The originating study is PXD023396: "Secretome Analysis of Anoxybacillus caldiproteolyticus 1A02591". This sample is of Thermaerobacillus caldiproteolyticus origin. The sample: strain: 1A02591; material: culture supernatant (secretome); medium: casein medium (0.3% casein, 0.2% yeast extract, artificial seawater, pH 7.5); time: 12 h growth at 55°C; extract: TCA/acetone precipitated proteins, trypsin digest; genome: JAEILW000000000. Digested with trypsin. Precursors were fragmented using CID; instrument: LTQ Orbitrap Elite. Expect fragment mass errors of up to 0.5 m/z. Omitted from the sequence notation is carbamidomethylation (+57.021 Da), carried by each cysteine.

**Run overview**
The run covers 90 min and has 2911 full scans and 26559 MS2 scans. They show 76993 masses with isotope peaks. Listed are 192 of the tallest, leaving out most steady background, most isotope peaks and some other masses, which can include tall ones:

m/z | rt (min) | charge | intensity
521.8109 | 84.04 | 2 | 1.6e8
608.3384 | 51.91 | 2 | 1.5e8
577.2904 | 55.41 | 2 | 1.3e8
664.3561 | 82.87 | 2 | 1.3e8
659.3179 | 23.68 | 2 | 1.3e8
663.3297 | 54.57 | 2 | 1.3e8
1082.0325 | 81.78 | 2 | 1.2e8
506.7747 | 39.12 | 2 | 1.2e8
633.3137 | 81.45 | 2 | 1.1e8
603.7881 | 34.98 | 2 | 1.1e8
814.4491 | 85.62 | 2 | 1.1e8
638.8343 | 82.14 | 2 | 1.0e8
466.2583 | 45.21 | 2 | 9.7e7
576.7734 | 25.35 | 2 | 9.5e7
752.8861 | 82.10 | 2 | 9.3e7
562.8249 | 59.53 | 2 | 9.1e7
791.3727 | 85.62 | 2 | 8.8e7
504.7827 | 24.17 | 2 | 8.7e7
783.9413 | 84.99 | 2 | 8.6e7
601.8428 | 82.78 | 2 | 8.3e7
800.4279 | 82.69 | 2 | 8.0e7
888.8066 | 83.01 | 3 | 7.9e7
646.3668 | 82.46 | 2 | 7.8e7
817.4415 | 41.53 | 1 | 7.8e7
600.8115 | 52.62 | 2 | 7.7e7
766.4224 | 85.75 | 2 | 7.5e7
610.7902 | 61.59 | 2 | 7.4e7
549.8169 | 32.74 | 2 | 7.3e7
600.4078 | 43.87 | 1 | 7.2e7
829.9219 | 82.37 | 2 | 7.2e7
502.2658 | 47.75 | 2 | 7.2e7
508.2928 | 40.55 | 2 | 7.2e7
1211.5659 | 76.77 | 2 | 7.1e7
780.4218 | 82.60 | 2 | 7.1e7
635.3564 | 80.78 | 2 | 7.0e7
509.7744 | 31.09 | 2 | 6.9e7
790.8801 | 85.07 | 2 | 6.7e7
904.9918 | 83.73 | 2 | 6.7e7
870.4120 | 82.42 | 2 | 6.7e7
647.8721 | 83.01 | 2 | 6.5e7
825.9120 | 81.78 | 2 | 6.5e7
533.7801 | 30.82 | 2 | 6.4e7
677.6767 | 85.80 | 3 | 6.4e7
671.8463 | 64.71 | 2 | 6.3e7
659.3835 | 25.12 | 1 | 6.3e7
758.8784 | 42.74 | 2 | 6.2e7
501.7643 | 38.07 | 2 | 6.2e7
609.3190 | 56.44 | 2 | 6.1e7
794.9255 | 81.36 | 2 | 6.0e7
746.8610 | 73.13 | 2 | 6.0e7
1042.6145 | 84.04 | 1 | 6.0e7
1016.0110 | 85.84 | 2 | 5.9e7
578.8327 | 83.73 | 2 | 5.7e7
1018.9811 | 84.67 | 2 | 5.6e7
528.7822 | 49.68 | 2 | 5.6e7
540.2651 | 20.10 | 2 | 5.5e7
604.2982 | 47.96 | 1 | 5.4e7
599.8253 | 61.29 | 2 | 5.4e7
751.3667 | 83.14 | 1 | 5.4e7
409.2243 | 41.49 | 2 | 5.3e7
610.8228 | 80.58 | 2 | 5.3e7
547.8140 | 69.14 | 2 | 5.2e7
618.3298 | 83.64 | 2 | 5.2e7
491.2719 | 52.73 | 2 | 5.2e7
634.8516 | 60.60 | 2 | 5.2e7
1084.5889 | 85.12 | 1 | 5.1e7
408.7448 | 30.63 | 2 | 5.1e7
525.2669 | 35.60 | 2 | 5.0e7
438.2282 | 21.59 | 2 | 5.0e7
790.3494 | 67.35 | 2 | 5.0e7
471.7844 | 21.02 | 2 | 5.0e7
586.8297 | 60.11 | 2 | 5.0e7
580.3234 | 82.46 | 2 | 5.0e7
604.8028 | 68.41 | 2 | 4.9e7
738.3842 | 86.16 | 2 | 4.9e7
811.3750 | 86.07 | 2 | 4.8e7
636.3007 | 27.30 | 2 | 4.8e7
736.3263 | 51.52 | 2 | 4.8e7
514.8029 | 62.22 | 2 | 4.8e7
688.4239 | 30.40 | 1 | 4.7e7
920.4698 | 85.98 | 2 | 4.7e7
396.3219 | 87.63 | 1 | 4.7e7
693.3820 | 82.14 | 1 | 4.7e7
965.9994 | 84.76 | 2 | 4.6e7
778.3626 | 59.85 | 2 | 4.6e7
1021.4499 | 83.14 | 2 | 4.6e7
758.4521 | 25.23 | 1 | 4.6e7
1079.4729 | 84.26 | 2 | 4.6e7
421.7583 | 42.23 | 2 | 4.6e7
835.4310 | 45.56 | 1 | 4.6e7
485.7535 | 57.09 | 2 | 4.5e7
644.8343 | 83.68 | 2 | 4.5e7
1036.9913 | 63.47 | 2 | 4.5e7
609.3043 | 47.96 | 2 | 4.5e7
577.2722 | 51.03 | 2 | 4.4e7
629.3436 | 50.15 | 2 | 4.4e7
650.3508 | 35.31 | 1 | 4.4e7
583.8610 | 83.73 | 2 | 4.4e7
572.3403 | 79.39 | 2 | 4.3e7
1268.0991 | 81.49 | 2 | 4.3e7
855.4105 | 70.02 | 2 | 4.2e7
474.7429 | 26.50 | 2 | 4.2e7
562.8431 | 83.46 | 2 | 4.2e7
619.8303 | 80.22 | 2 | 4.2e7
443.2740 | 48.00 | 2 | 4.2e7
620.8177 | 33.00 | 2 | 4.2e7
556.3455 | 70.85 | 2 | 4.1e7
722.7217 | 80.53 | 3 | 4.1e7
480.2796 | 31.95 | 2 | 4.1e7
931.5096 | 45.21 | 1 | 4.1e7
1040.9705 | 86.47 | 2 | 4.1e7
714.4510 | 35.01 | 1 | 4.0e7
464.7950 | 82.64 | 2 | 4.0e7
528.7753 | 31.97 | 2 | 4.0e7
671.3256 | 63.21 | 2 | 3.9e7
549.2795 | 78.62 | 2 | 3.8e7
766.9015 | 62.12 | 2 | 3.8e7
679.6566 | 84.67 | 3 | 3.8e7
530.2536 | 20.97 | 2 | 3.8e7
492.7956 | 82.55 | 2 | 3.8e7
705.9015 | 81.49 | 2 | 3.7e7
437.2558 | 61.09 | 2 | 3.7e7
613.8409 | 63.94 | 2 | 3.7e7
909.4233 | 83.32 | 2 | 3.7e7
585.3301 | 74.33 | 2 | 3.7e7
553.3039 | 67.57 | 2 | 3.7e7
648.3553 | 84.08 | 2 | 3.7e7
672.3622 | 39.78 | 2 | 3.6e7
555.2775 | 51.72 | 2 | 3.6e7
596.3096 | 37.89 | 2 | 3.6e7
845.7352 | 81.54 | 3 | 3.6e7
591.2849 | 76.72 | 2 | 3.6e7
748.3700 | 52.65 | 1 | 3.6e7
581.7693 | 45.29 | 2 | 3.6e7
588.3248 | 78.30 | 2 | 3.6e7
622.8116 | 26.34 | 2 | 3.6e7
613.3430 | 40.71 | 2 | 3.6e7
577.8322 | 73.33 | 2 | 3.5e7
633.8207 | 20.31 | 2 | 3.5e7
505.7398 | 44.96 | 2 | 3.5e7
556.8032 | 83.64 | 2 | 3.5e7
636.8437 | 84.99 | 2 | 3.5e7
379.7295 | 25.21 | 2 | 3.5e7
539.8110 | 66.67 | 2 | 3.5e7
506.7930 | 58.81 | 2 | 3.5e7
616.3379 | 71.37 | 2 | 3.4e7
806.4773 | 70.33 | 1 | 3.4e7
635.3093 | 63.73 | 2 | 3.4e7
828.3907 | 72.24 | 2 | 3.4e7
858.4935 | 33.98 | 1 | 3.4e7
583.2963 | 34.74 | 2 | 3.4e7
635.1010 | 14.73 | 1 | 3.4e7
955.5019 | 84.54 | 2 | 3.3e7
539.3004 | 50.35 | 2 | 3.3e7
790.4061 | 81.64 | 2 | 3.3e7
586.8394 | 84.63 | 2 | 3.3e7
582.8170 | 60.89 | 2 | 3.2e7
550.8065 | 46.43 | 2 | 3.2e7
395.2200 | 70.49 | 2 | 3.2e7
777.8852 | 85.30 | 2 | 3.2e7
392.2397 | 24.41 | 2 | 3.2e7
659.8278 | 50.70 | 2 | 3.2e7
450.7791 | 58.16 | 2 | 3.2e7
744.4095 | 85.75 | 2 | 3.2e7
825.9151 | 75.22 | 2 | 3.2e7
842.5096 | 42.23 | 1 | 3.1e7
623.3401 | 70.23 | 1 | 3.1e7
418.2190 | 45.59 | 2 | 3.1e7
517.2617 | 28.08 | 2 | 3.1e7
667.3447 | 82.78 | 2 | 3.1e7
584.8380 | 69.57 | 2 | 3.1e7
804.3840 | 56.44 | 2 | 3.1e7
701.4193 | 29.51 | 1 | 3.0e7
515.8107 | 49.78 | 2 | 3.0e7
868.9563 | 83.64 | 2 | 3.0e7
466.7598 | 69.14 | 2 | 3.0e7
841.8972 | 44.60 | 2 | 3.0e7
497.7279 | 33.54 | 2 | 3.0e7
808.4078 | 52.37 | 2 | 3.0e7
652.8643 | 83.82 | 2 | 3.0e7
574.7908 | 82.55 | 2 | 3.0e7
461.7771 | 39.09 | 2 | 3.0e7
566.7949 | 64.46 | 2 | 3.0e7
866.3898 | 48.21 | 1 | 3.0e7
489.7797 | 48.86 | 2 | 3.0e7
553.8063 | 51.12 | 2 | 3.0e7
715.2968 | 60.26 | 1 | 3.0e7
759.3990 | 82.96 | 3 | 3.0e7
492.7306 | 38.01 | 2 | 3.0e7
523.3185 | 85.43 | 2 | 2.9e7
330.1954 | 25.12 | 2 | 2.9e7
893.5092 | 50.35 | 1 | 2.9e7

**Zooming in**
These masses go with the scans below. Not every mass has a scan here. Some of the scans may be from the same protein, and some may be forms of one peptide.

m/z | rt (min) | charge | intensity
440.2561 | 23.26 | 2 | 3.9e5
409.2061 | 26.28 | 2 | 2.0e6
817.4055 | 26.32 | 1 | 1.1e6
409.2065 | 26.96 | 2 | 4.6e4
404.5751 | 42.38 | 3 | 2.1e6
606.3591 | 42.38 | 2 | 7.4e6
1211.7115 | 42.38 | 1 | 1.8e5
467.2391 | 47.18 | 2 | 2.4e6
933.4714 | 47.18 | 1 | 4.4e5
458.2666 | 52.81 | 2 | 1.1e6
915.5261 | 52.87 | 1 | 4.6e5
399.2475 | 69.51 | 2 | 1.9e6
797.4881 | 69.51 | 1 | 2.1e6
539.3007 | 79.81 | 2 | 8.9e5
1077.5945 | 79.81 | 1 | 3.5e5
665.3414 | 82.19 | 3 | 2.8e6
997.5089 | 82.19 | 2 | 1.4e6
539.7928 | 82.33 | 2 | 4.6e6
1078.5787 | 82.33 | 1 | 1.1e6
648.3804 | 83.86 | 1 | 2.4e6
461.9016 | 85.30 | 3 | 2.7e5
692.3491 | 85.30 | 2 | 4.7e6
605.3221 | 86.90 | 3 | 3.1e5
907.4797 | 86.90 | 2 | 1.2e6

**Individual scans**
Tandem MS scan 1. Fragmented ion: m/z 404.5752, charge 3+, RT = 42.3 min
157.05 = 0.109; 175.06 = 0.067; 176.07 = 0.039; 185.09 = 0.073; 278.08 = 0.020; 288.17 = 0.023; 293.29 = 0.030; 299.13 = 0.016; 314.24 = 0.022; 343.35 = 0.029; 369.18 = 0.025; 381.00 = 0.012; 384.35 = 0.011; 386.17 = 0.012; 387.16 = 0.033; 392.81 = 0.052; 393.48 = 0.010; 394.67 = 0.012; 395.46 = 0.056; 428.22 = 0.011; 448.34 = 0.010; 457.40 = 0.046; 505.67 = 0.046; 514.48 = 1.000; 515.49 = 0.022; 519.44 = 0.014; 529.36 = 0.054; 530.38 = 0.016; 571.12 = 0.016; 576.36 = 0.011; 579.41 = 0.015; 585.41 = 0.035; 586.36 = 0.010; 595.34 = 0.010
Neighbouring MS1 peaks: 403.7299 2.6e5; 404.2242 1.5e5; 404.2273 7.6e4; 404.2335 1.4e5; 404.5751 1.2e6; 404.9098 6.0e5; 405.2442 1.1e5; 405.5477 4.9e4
Assignments: a2 or y1-H2O at 157.05, y1 at 175.06, b2 at 185.09, y2 at 288.17, y5++ at 293.29, b6++ at 314.24, y7++ at 392.81, y8++ at 457.40, y9++ at 514.48, y5 at 585.41, y5 iso1 at 586.36
Best match: AINEAKPSLIR
Assignment confidence: near certain
Source protein: Metal-dependent carboxypeptidase (HNR31_002281, A0A7V9Z7J1, Thermaerobacillus caldiproteolyticus)

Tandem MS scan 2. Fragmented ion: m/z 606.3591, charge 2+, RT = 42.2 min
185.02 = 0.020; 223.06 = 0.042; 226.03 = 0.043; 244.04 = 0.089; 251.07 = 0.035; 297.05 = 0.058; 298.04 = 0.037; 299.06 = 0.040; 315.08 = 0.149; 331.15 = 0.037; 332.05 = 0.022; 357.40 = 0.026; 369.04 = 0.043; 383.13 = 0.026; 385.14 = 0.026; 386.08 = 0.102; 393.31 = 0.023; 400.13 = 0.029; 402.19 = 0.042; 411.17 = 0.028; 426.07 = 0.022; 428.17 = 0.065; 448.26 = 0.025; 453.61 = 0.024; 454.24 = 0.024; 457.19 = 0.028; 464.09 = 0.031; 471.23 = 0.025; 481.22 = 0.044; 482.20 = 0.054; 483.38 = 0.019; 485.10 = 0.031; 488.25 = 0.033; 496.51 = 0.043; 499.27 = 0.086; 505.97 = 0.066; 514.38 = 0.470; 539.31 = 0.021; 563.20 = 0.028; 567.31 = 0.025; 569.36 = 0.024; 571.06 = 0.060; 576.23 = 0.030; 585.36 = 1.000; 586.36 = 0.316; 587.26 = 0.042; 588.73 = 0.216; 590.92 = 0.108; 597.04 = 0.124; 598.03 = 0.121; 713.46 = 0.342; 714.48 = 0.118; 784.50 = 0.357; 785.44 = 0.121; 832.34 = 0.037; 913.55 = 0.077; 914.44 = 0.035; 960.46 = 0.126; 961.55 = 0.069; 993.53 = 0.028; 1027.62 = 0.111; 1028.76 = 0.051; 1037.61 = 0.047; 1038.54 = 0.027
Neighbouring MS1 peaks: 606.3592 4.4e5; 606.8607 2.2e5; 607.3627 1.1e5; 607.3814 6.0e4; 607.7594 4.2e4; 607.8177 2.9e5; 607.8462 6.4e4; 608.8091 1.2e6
Assignments: a4 at 400.13, b4-NH3 at 411.17, b4 at 428.17, b5-H2O at 481.22, b5-NH3 at 482.20, b5-NH3 iso1 at 483.38, y4 at 488.25, b5 at 499.27, y9++ at 514.38, y5-H2O at 567.31, y5 at 585.36, y5 iso1 at 586.36, y6 at 713.46, y6 iso1 at 714.48, y7 at 784.50, y7 iso1 at 785.44, y8 at 913.55, y8 iso1 at 914.44, y9 at 1027.62, y9 iso1 at 1028.76, b10 at 1037.61, b10 iso1 at 1038.54
Best match: AINEAKPSLIR
Assignment confidence: near certain
Source protein: Metal-dependent carboxypeptidase (HNR31_002281, A0A7V9Z7J1, Thermaerobacillus caldiproteolyticus)

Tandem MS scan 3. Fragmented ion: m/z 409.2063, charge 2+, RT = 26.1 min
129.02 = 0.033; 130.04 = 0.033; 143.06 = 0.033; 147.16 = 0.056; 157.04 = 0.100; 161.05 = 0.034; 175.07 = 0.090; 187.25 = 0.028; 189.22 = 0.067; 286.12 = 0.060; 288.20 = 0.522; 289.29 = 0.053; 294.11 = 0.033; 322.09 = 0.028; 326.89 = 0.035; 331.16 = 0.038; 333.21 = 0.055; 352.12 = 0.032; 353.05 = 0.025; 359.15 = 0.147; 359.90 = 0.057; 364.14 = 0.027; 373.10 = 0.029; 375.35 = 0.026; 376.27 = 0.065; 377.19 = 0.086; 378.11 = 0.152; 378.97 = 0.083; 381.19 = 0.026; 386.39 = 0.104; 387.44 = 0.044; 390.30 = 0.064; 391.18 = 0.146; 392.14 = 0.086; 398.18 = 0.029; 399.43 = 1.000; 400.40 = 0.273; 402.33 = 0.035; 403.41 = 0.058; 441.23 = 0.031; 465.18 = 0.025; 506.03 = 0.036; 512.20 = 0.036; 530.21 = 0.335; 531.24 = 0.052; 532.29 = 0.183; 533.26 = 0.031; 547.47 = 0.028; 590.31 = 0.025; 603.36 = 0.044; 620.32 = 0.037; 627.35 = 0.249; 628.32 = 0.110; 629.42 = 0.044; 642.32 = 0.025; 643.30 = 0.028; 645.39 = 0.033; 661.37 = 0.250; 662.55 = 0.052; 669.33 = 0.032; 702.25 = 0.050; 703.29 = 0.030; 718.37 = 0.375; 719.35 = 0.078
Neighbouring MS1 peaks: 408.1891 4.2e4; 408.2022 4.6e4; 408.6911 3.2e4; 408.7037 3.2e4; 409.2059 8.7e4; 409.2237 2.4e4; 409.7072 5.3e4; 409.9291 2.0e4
Assignments: a2 at 129.02, b2 at 157.04, y1 at 175.07, b3 at 286.12, y2 at 288.20, b5-H2O at 512.20, b5 at 530.21, b5 iso1 at 531.24, y4 at 532.29, y4 iso1 at 533.26, y5 at 661.37, y5 iso1 at 662.55, y6 at 718.37, y6 iso1 at 719.35
Best match: VGEEDIR
Assignment confidence: near certain
Source protein: Hydroxyethylthiazole kinase (thiM, A0A7W0BZ09, Thermaerobacillus caldiproteolyticus)

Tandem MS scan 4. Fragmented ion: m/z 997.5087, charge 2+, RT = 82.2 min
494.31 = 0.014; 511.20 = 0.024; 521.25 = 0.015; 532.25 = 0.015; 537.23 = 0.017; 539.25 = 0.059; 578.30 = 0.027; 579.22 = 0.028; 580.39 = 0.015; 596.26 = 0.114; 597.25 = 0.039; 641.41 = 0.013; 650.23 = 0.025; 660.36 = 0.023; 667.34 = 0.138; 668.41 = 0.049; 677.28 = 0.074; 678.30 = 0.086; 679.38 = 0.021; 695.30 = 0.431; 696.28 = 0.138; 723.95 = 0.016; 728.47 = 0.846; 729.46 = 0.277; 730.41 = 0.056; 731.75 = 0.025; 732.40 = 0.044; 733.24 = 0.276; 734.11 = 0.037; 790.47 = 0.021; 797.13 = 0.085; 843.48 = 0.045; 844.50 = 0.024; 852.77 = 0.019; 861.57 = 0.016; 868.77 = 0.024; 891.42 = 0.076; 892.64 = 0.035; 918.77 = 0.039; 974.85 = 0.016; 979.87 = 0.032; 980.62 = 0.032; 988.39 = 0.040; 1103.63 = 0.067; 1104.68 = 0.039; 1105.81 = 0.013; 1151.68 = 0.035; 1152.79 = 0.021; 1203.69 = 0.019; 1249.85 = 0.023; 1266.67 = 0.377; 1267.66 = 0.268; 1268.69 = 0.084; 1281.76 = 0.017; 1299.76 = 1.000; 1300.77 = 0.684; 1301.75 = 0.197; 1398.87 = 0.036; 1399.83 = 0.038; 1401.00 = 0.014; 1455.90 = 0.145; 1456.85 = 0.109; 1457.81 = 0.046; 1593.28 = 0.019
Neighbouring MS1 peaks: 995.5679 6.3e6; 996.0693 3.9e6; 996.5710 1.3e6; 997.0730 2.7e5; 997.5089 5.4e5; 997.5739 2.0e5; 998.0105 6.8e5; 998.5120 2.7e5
Assignments: a5 at 511.20, b5-H2O at 521.25, b5 at 539.25, b6-H2O at 578.30, b6-NH3 at 579.22, b6 at 596.26, b6 iso1 at 597.25, a7 at 667.34, b7-H2O at 677.28, b7-NH3 at 678.30, b7-NH3 iso1 at 679.38, b7 at 695.30, b7 iso1 at 696.28, y8 at 728.47, y8 iso1 at 729.46, y16++ at 797.13, y9 at 843.48, y9 iso1 at 844.50, b9 at 891.42, y11 at 1103.63, y11 iso1 at 1104.68, b11 at 1151.68, b11 iso1 at 1152.79, b12 at 1266.67, b12 iso1 at 1267.66, y13-H2O at 1281.76, y13 at 1299.76, y13 iso1 at 1300.77, y14 at 1398.87, y14 iso1 at 1399.83, y15 at 1455.90, y15 iso1 at 1456.85
Best match: SANEHGVPVIFDPVGAGATR
Assignment confidence: near certain
Source protein: Hydroxyethylthiazole kinase (thiM, A0A7W0BZ09, Thermaerobacillus caldiproteolyticus)

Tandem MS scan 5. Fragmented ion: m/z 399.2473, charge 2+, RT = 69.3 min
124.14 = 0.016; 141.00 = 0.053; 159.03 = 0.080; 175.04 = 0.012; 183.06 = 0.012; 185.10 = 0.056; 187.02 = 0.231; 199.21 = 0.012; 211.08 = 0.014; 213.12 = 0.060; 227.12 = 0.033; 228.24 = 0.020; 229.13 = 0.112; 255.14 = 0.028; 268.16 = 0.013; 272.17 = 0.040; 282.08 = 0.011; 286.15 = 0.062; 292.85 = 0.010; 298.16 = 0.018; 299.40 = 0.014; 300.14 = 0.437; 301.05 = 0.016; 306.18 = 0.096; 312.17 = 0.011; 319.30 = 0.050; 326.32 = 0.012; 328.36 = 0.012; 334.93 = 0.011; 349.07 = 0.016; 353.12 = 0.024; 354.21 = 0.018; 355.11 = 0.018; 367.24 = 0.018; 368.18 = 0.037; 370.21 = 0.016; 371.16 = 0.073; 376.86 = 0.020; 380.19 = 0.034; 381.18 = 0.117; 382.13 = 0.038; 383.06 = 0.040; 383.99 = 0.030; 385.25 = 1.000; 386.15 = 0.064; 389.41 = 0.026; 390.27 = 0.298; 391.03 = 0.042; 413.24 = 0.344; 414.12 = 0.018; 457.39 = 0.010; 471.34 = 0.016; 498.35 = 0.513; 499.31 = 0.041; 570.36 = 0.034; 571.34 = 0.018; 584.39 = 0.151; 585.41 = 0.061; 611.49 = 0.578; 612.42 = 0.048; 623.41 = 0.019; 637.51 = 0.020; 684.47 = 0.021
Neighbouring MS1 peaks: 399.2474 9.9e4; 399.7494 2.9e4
Assignments: a2 at 159.03, b2 at 187.02, a3 at 272.17, b3 at 300.14, y5++ at 306.18, y3-NH3 at 368.18, y3 at 385.25, y3 iso1 at 386.15, prec-H2O++ at 390.27, b4 at 413.24, b4 iso1 at 414.12, y4 at 498.35, y4 iso1 at 499.31, y5 at 611.49, y5 iso1 at 612.42
Best match: GELLPIR
Assignment confidence: very likely
Source protein: Metal-dependent carboxypeptidase (HNR31_002281, A0A7V9Z7J1, Thermaerobacillus caldiproteolyticus)

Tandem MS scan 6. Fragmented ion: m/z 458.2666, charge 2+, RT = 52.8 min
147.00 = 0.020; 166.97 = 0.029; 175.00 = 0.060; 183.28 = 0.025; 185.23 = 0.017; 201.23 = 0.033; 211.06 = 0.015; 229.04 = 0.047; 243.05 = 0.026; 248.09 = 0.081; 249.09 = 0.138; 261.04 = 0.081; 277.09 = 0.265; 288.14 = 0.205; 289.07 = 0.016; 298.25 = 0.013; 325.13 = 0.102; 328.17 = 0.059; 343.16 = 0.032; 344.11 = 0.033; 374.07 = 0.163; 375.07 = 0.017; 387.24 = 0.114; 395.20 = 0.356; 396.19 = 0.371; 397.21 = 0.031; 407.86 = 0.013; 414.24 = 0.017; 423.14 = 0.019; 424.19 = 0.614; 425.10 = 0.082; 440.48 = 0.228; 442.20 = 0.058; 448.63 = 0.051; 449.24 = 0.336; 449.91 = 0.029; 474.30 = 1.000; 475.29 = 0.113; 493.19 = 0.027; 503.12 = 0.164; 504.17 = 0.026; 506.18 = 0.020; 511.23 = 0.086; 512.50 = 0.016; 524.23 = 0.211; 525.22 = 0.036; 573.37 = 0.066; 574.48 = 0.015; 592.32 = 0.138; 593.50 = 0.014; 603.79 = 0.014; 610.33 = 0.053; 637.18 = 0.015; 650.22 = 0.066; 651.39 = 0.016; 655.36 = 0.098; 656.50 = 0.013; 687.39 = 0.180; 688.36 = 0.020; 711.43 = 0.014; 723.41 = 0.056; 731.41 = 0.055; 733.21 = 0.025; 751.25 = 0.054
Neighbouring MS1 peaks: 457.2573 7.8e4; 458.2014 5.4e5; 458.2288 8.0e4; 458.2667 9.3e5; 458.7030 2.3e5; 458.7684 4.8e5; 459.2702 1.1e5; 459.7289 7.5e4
Assignments: y1 at 175.00, a2 at 201.23, b2 at 229.04, y2 at 288.14, b3-H2O at 325.13, b3 at 343.16, y3 at 387.24, b4-H2O at 424.19, b4-H2O iso1 at 425.10, b4 at 442.20, prec-H2O++ at 449.24, y4 at 474.30, y4 iso1 at 475.29, b5-H2O at 511.23, y5 at 573.37, y5 iso1 at 574.48, b6-H2O at 610.33, y6 at 687.39, y6 iso1 at 688.36, b7-H2O at 723.41
Best match: EVNVSVIR
Assignment confidence: near certain
Source protein: Hydroxyethylthiazole kinase (thiM, A0A7W0BZ09, Thermaerobacillus caldiproteolyticus)

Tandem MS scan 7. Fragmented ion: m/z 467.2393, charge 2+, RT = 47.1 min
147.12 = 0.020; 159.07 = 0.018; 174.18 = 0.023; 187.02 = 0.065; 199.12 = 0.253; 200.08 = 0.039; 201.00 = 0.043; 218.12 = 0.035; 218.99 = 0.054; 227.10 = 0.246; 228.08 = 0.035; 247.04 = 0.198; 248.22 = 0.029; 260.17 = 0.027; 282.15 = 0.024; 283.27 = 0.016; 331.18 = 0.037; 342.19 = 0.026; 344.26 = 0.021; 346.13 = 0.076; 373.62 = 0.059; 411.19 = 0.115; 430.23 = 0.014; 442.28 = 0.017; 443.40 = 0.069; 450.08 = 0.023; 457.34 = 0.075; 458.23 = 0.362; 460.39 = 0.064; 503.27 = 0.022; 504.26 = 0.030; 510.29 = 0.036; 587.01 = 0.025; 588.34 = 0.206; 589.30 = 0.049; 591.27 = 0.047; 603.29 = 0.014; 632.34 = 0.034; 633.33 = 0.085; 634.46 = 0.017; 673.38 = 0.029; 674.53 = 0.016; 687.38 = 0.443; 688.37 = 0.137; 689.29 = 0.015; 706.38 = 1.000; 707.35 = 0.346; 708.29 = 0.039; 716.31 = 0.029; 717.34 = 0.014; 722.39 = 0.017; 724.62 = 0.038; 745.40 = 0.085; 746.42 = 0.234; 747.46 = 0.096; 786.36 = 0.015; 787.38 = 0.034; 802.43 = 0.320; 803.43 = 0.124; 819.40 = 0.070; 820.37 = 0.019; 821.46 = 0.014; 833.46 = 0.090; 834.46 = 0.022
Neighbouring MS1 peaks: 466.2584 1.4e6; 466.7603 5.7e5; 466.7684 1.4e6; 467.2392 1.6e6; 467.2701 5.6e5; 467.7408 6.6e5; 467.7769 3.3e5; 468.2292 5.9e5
Assignments: y1 at 147.12, y2 at 218.12, a2 at 218.99, b2 at 247.04, y3 at 331.18, y6++ at 344.26, b3 at 346.13, y4-H2O at 442.28, prec-H2O++ at 458.23, y4 at 460.39, y5 at 588.34, y5 iso1 at 589.30, y6 at 687.38, y6 iso1 at 688.37, b6 at 716.31, b6 iso1 at 717.34, b7 at 787.38, y7 at 802.43, y7 iso1 at 803.43
Best match: MDVQEIAK
Assignment confidence: near certain
Source protein: Hydroxyethylthiazole kinase (thiM, A0A7W0BZ09, Thermaerobacillus caldiproteolyticus)

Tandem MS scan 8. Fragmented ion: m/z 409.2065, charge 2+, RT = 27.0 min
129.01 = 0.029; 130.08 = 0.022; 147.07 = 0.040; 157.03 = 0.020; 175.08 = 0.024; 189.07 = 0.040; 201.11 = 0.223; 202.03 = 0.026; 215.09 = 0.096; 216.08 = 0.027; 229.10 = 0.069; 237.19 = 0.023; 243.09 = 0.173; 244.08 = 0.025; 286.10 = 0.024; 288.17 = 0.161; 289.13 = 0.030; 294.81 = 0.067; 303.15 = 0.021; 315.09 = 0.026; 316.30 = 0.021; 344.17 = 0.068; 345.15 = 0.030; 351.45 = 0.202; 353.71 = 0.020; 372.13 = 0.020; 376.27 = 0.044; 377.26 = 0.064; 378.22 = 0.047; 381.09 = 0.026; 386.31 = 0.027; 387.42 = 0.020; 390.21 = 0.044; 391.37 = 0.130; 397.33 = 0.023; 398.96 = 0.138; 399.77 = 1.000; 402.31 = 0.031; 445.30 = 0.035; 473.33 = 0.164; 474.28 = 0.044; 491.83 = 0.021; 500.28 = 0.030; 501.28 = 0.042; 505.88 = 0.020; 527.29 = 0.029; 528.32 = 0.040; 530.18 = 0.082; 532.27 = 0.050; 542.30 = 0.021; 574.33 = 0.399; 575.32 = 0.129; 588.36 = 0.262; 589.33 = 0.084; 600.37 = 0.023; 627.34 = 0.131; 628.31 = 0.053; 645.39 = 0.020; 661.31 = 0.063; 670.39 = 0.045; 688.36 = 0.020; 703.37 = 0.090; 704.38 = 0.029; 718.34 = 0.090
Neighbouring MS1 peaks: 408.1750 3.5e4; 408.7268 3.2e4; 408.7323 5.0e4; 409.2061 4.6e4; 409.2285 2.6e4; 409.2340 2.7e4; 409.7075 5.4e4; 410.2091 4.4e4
The same precursor as scan 3. Shared peaks include scan 3's b3, b5, y1, y2, y4, y5 and y6.
Assignments: a2 at 129.01, y1 at 175.08, b3 at 286.10, y2 at 288.17, prec-H2O++ at 399.77, b5 at 530.18, y4 at 532.27, y5 at 661.31, y6 at 718.34
Best match: VGEEDIR
Assignment confidence: very likely
Source protein: Hydroxyethylthiazole kinase (thiM, A0A7W0BZ09, Thermaerobacillus caldiproteolyticus)

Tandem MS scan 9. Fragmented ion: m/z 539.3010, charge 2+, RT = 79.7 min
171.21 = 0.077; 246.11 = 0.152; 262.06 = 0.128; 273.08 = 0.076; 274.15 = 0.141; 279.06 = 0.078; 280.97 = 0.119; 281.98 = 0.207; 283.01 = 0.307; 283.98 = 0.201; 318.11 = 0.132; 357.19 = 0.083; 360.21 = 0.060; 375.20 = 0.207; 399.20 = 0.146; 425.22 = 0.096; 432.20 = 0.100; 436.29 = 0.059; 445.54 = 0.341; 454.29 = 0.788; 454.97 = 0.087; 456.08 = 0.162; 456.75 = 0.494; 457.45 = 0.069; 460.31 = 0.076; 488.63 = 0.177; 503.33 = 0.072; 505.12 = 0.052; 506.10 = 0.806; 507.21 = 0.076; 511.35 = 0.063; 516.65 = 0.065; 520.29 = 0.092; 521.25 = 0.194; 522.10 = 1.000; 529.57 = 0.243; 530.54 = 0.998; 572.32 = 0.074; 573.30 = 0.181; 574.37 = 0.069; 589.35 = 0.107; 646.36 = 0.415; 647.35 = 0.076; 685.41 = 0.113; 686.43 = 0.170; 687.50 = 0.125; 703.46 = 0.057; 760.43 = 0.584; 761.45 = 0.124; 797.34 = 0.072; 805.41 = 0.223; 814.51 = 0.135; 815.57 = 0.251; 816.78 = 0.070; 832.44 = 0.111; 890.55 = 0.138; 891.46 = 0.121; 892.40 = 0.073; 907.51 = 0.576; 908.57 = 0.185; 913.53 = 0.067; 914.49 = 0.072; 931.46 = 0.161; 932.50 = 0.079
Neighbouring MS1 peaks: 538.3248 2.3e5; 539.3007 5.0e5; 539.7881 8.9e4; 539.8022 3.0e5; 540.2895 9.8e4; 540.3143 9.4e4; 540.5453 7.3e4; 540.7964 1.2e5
Assignments: b2 at 171.21, y2 at 246.11, b3 at 318.11, y3-H2O at 357.19, y3 at 375.20, b4 at 432.20, y8++ at 454.29, prec-H2O++ at 530.54, b6-NH3 at 573.30, b6-NH3 iso1 at 574.37, y5 at 589.35, y6 at 646.36, y6 iso1 at 647.35, b7-H2O at 685.41, b7-NH3 at 686.43, b7 at 703.46, y7 at 760.43, y7 iso1 at 761.45, b8 at 832.44, y8 at 907.51, y8 iso1 at 908.57, b9-H2O at 913.53, b9-NH3 at 914.49, b9 at 931.46, b9 iso1 at 932.50
Best match: GLFNGTIEVK
Assignment confidence: near certain
Source protein: Metal-dependent carboxypeptidase (HNR31_002281, A0A7V9Z7J1, Thermaerobacillus caldiproteolyticus)

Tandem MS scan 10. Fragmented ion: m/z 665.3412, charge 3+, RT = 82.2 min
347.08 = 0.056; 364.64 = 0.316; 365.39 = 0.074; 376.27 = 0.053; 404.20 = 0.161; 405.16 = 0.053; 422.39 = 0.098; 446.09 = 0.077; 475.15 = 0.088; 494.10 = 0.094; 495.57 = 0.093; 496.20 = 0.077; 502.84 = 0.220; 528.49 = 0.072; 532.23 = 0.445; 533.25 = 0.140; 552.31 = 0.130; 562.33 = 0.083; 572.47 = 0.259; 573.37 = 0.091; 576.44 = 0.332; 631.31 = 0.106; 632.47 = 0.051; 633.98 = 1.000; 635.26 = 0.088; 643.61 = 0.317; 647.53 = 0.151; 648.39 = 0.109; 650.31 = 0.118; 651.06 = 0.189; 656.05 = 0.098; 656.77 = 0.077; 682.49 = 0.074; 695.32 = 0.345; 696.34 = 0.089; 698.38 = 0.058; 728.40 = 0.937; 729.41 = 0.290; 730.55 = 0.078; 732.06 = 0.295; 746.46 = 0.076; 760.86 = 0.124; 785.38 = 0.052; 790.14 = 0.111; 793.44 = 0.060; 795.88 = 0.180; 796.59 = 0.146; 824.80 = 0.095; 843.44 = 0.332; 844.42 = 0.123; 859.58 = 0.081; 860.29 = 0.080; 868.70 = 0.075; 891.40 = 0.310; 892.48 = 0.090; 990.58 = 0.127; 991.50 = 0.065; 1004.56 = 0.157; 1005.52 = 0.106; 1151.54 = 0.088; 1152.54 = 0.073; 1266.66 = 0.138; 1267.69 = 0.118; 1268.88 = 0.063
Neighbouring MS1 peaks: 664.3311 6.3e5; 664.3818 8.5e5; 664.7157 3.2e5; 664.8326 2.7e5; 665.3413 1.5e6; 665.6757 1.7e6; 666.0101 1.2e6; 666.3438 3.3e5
The same neutral mass as scan 4, at another charge and at about the same time. Recurring here: that scan's b7, b9, b11, b12, y8 and y9.
Assignments: y3 at 347.08, y8++ at 364.64, y4 at 404.20, y4 iso1 at 405.16, y9++ at 422.39, y5 at 475.15, b10++ at 502.84, y6 at 532.23, y6 iso1 at 533.25, y11++ at 552.31, b11++ at 576.44, y7 at 631.31, y7 iso1 at 632.47, b12++ at 633.98, y13++ at 650.31, b13++ at 682.49, b7 at 695.32, b7 iso1 at 696.34, y8 at 728.40, y8 iso1 at 729.41, b14++ at 732.06, b15++ at 760.86, b16++ at 795.88, b17++ at 824.80, y9 at 843.44, y9 iso1 at 844.42, b18++ at 860.29, b9 at 891.40, b9 iso1 at 892.48, y10 at 990.58, y10 iso1 at 991.50, b10 at 1004.56, b10 iso1 at 1005.52, b11 at 1151.54, b11 iso1 at 1152.54, b12 at 1266.66, b12 iso1 at 1267.69
Best match: SANEHGVPVIFDPVGAGATR
Assignment confidence: near certain
Source protein: Hydroxyethylthiazole kinase (thiM, A0A7W0BZ09, Thermaerobacillus caldiproteolyticus)

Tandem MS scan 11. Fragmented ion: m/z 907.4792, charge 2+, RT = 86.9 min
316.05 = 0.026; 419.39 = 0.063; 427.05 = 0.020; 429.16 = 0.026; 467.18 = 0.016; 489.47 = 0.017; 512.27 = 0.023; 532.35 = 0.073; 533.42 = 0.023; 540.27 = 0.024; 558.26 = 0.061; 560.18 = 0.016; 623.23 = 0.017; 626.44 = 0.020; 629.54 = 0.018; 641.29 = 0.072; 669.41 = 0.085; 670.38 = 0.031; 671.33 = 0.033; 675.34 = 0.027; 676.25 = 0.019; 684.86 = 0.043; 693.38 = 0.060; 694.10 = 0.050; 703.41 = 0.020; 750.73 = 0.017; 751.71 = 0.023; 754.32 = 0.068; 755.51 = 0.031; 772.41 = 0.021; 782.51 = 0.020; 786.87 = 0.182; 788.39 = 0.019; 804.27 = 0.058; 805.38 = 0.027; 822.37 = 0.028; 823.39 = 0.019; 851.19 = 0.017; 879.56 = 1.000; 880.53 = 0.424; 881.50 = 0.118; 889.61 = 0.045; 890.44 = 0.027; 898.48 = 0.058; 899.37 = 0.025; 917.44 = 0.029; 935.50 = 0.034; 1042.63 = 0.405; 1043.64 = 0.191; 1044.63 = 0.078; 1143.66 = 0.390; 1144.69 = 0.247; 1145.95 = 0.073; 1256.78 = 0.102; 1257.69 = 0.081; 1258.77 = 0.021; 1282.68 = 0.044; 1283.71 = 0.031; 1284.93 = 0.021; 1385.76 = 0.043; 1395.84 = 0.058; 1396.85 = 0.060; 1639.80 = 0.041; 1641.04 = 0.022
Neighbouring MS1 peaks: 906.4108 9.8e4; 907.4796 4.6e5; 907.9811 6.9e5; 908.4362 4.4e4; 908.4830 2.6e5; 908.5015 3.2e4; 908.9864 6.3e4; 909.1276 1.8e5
Assignments: y3 at 419.39, b4 at 429.16, y4 at 532.35, y4 iso1 at 533.42, b5-H2O at 540.27, b5 at 558.26, y5 at 669.41, y5 iso1 at 670.38, b6 at 671.33, y11++ at 693.38, b7-H2O at 754.32, b7-H2O iso1 at 755.51, b7 at 772.41, y6 at 782.51, y13++ at 786.87, y7 at 879.56, y7 iso1 at 880.53, prec-H2O++ at 898.48, b8-H2O at 917.44, b8 at 935.50, y8 at 1042.63, y8 iso1 at 1043.64, y9 at 1143.66, y9 iso1 at 1144.69, y10 at 1256.78, y10 iso1 at 1257.69, b11 at 1282.68, b11 iso1 at 1283.71, y11 at 1385.76, b12 at 1395.84, b12 iso1 at 1396.85, b14 at 1639.80
Best match: IEADELTYPLHIMIR
Assignment confidence: near certain
Source protein: Metal-dependent carboxypeptidase (HNR31_002281, A0A7V9Z7J1, Thermaerobacillus caldiproteolyticus)

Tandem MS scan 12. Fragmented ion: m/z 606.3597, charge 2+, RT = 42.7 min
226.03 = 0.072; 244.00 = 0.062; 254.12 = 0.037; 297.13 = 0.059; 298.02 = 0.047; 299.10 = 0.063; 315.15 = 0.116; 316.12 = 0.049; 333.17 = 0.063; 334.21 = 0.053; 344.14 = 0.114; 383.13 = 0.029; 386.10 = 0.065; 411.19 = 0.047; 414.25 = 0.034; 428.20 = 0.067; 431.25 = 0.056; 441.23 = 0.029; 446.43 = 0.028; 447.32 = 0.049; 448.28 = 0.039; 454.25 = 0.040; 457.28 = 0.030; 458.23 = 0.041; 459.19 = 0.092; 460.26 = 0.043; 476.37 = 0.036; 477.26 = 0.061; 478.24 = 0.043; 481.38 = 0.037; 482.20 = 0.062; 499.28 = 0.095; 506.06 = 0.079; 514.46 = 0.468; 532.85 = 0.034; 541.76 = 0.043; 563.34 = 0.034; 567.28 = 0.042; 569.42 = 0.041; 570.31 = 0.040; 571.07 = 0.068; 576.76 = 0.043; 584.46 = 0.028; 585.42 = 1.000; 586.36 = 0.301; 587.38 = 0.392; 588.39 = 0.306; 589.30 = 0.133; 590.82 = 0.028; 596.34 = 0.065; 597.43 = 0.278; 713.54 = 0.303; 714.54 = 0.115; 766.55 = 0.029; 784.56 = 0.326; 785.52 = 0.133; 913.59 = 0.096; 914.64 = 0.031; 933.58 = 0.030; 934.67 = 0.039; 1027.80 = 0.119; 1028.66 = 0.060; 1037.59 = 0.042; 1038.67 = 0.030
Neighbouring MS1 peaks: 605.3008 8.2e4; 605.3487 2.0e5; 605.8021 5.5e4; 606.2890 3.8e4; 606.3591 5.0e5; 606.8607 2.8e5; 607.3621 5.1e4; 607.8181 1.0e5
The same neutral mass as scan 1, in a different charge state and at about the same time. Shared peaks include that scan's y5, y8++ and y9++.
Assignments: b4-NH3 at 411.19, b4 at 428.20, y8++ at 457.28, b5-NH3 at 482.20, b5 at 499.28, y9++ at 514.46, y5 at 585.42, y5 iso1 at 586.36, prec-H2O++ at 597.43, y6 at 713.54, y6 iso1 at 714.54, y7-H2O at 766.55, y7 at 784.56, y7 iso1 at 785.52, y8 at 913.59, y8 iso1 at 914.64, y9 at 1027.80, y9 iso1 at 1028.66, b10 at 1037.59, b10 iso1 at 1038.67
Best match: AINEAKPSLIR
Assignment confidence: near certain
Source protein: Metal-dependent carboxypeptidase (HNR31_002281, A0A7V9Z7J1, Thermaerobacillus caldiproteolyticus)

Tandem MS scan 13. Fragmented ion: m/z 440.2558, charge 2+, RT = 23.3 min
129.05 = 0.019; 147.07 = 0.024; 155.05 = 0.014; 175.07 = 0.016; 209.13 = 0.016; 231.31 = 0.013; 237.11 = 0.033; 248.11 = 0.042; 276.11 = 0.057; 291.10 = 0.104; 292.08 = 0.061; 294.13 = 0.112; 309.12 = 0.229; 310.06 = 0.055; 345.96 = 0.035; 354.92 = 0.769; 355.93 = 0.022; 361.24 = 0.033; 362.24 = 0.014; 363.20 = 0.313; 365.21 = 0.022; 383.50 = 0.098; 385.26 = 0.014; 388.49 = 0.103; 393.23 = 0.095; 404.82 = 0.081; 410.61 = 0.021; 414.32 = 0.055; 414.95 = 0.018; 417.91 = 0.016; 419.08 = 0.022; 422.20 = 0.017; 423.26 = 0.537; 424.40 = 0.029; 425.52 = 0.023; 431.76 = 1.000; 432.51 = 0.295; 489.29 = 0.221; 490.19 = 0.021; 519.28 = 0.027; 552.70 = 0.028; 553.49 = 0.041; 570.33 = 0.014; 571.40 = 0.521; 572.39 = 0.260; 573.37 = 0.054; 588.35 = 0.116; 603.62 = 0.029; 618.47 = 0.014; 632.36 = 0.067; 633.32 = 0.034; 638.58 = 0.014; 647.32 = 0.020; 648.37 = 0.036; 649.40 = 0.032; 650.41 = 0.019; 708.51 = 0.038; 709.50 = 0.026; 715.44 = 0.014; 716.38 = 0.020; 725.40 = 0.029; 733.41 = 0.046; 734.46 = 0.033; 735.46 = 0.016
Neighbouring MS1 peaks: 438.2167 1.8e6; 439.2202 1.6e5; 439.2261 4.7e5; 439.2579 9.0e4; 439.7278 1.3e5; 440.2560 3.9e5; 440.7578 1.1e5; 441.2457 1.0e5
Assignments: y1 at 147.07, y2 at 248.11, b3-H2O at 291.10, b3 at 309.12, y6++ at 354.92, y3 at 361.24, y7++ at 383.50, b5 at 519.28, y5 at 571.40, y5 iso1 at 572.39, b6 at 632.36, b6 iso1 at 633.32, y6 at 708.51, b7 at 733.41
Best match: NGHPLLTK
Assignment confidence: very likely
Source protein: Hydroxyethylthiazole kinase (thiM, A0A7W0BZ09, Thermaerobacillus caldiproteolyticus)

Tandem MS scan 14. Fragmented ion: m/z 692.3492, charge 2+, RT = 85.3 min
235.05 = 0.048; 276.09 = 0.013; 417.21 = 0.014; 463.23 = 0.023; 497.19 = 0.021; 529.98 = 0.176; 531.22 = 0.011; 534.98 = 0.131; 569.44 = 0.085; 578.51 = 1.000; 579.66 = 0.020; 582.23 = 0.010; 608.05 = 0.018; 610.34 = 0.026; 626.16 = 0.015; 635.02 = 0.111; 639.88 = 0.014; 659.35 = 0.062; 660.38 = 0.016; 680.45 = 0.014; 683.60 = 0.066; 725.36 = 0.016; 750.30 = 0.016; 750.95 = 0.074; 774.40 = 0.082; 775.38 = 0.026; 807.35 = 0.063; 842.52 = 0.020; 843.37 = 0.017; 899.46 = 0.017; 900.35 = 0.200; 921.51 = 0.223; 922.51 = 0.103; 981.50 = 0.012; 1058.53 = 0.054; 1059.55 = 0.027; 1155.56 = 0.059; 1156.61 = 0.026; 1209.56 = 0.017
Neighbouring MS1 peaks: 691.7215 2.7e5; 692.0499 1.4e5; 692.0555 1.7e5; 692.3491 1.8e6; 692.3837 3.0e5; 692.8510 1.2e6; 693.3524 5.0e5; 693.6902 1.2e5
Assignments: y3 at 417.21, b4 at 463.23, y8++ at 529.98, y9-H2O++ at 569.44, y9++ at 578.51, b5 at 610.34, y10++ at 635.02, y5 at 659.35, y5 iso1 at 660.38, b6 at 725.36, y6 at 774.40, y6 iso1 at 775.38, y7 at 921.51, y7 iso1 at 922.51, y8 at 1058.53, y8 iso1 at 1059.55, y9 at 1155.56, y9 iso1 at 1156.61, b10 at 1209.56
Best match: DLPHFDELLER
Assignment confidence: near certain
Source protein: Metal-dependent carboxypeptidase (HNR31_002281, A0A7V9Z7J1, Thermaerobacillus caldiproteolyticus)

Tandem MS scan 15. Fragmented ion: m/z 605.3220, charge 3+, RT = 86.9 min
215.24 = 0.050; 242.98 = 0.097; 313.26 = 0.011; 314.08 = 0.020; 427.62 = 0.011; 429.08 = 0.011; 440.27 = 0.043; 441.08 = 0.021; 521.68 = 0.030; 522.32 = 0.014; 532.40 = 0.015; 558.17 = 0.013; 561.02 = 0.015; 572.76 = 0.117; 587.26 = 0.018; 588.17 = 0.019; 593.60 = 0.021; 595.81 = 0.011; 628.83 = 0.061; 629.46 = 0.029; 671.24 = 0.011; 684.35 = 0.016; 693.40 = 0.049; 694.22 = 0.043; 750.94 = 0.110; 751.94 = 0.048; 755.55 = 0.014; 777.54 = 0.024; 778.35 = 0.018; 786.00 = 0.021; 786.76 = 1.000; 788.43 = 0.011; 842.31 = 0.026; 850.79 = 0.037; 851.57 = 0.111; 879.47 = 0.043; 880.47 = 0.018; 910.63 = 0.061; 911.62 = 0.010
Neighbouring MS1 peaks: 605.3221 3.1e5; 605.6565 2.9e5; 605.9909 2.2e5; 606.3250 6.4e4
Same neutral mass as scan 11, at another charge and at about the same time. Recurring here: that scan's y7, y11++ and y13++.
Assignments: b2 at 242.98, b3 at 314.08, y7++ at 440.27, y8++ at 521.68, y9++ at 572.76, y10++ at 628.83, y11++ at 693.40, y12++ at 750.94, y13-H2O++ at 777.54, y13++ at 786.76, y14++ at 850.79, y7 at 879.47, y7 iso1 at 880.47
Best match: IEADELTYPLHIMIR
Assignment confidence: near certain
Source protein: Metal-dependent carboxypeptidase (HNR31_002281, A0A7V9Z7J1, Thermaerobacillus caldiproteolyticus)

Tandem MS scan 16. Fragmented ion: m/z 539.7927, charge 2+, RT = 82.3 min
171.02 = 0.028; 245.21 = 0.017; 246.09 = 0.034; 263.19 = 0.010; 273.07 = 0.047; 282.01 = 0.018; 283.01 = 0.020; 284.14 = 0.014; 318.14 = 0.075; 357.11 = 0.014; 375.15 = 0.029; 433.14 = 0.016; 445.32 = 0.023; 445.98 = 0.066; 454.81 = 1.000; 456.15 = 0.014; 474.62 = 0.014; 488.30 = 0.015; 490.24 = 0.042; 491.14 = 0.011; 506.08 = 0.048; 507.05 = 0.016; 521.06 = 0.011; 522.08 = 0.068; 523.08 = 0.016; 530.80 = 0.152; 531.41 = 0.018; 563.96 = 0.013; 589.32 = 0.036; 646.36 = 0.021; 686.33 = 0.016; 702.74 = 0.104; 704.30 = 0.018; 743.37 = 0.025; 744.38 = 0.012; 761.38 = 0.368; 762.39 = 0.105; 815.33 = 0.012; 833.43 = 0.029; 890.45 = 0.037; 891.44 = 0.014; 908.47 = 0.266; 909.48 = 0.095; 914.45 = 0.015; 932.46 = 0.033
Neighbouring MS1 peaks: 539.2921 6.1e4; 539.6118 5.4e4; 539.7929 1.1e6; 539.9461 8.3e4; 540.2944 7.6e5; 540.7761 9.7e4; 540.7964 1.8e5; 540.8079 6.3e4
Relative to scan 9, this peptide measures about 0.98 Da heavier. Shared peaks include that scan's b2, b3, y2, y3, y5 and y6.
Assignments: b2 at 171.02, y2 at 246.09, b3 at 318.14, y3 at 375.15, y8++ at 454.81, y4 at 488.30, b5 at 490.24, b5 iso1 at 491.14, prec-H2O++ at 530.80, y5 at 589.32, y6 at 646.36, b7 at 704.30, y7-H2O at 743.37, y7 at 761.38, y7 iso1 at 762.39, b8 at 833.43, y8-H2O at 890.45, y8 at 908.47, y8 iso1 at 909.48, b9 at 932.46
Best match: GLFN(deam)GTIEVK
Assignment confidence: near certain
Source protein: Metal-dependent carboxypeptidase (HNR31_002281, A0A7V9Z7J1, Thermaerobacillus caldiproteolyticus)

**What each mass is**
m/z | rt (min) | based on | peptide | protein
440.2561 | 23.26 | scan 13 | NGHPLLTK | thiM
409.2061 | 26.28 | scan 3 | VGEEDIR | thiM
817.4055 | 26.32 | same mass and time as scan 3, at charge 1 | VGEEDIR | thiM
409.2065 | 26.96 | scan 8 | VGEEDIR | thiM
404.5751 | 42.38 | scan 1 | AINEAKPSLIR | Metal-dependent carboxypeptidase (A0A7V9Z7J1)
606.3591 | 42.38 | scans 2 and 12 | AINEAKPSLIR | Metal-dependent carboxypeptidase (A0A7V9Z7J1)
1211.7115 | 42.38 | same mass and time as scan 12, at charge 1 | AINEAKPSLIR | Metal-dependent carboxypeptidase (A0A7V9Z7J1)
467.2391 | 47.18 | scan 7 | MDVQEIAK | thiM
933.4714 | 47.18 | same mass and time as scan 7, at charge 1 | MDVQEIAK | thiM
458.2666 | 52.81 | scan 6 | EVNVSVIR | thiM
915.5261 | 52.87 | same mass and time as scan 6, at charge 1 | EVNVSVIR | thiM
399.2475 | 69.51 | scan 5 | GELLPIR | Metal-dependent carboxypeptidase (A0A7V9Z7J1)
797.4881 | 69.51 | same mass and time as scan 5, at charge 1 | GELLPIR | Metal-dependent carboxypeptidase (A0A7V9Z7J1)
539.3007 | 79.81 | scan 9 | GLFNGTIEVK | Metal-dependent carboxypeptidase (A0A7V9Z7J1)
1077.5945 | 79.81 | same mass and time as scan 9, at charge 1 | GLFNGTIEVK | Metal-dependent carboxypeptidase (A0A7V9Z7J1)
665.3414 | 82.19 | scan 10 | SANEHGVPVIFDPVGAGATR | thiM
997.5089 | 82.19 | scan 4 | SANEHGVPVIFDPVGAGATR | thiM
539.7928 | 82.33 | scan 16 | GLFN(deam)GTIEVK | Metal-dependent carboxypeptidase (A0A7V9Z7J1)
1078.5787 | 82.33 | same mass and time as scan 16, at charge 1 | GLFN(deam)GTIEVK | Metal-dependent carboxypeptidase (A0A7V9Z7J1)
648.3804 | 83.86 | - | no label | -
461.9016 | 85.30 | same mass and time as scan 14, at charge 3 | DLPHFDELLER | Metal-dependent carboxypeptidase (A0A7V9Z7J1)
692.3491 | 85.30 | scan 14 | DLPHFDELLER | Metal-dependent carboxypeptidase (A0A7V9Z7J1)
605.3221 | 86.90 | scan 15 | IEADELTYPLHIMIR | Metal-dependent carboxypeptidase (A0A7V9Z7J1)
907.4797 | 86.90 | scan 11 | IEADELTYPLHIMIR | Metal-dependent carboxypeptidase (A0A7V9Z7J1)

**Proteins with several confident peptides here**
- Scans 1, 2, 5, 9, 11, 12, 14, 15 and 16: 5 peptides of Metal-dependent carboxypeptidase (HNR31_002281, A0A7V9Z7J1, Thermaerobacillus caldiproteolyticus). These scans cover residues 339-364, 370-379 and 438-455 of its 502 residues.
- Scans 3, 4, 6, 7, 8, 10 and 13: 5 peptides of Hydroxyethylthiazole kinase (thiM, A0A7W0BZ09, Thermaerobacillus caldiproteolyticus). These scans cover residues 1-8, 83-102, 114-121, 184-191 and 254-260 of its 269 residues.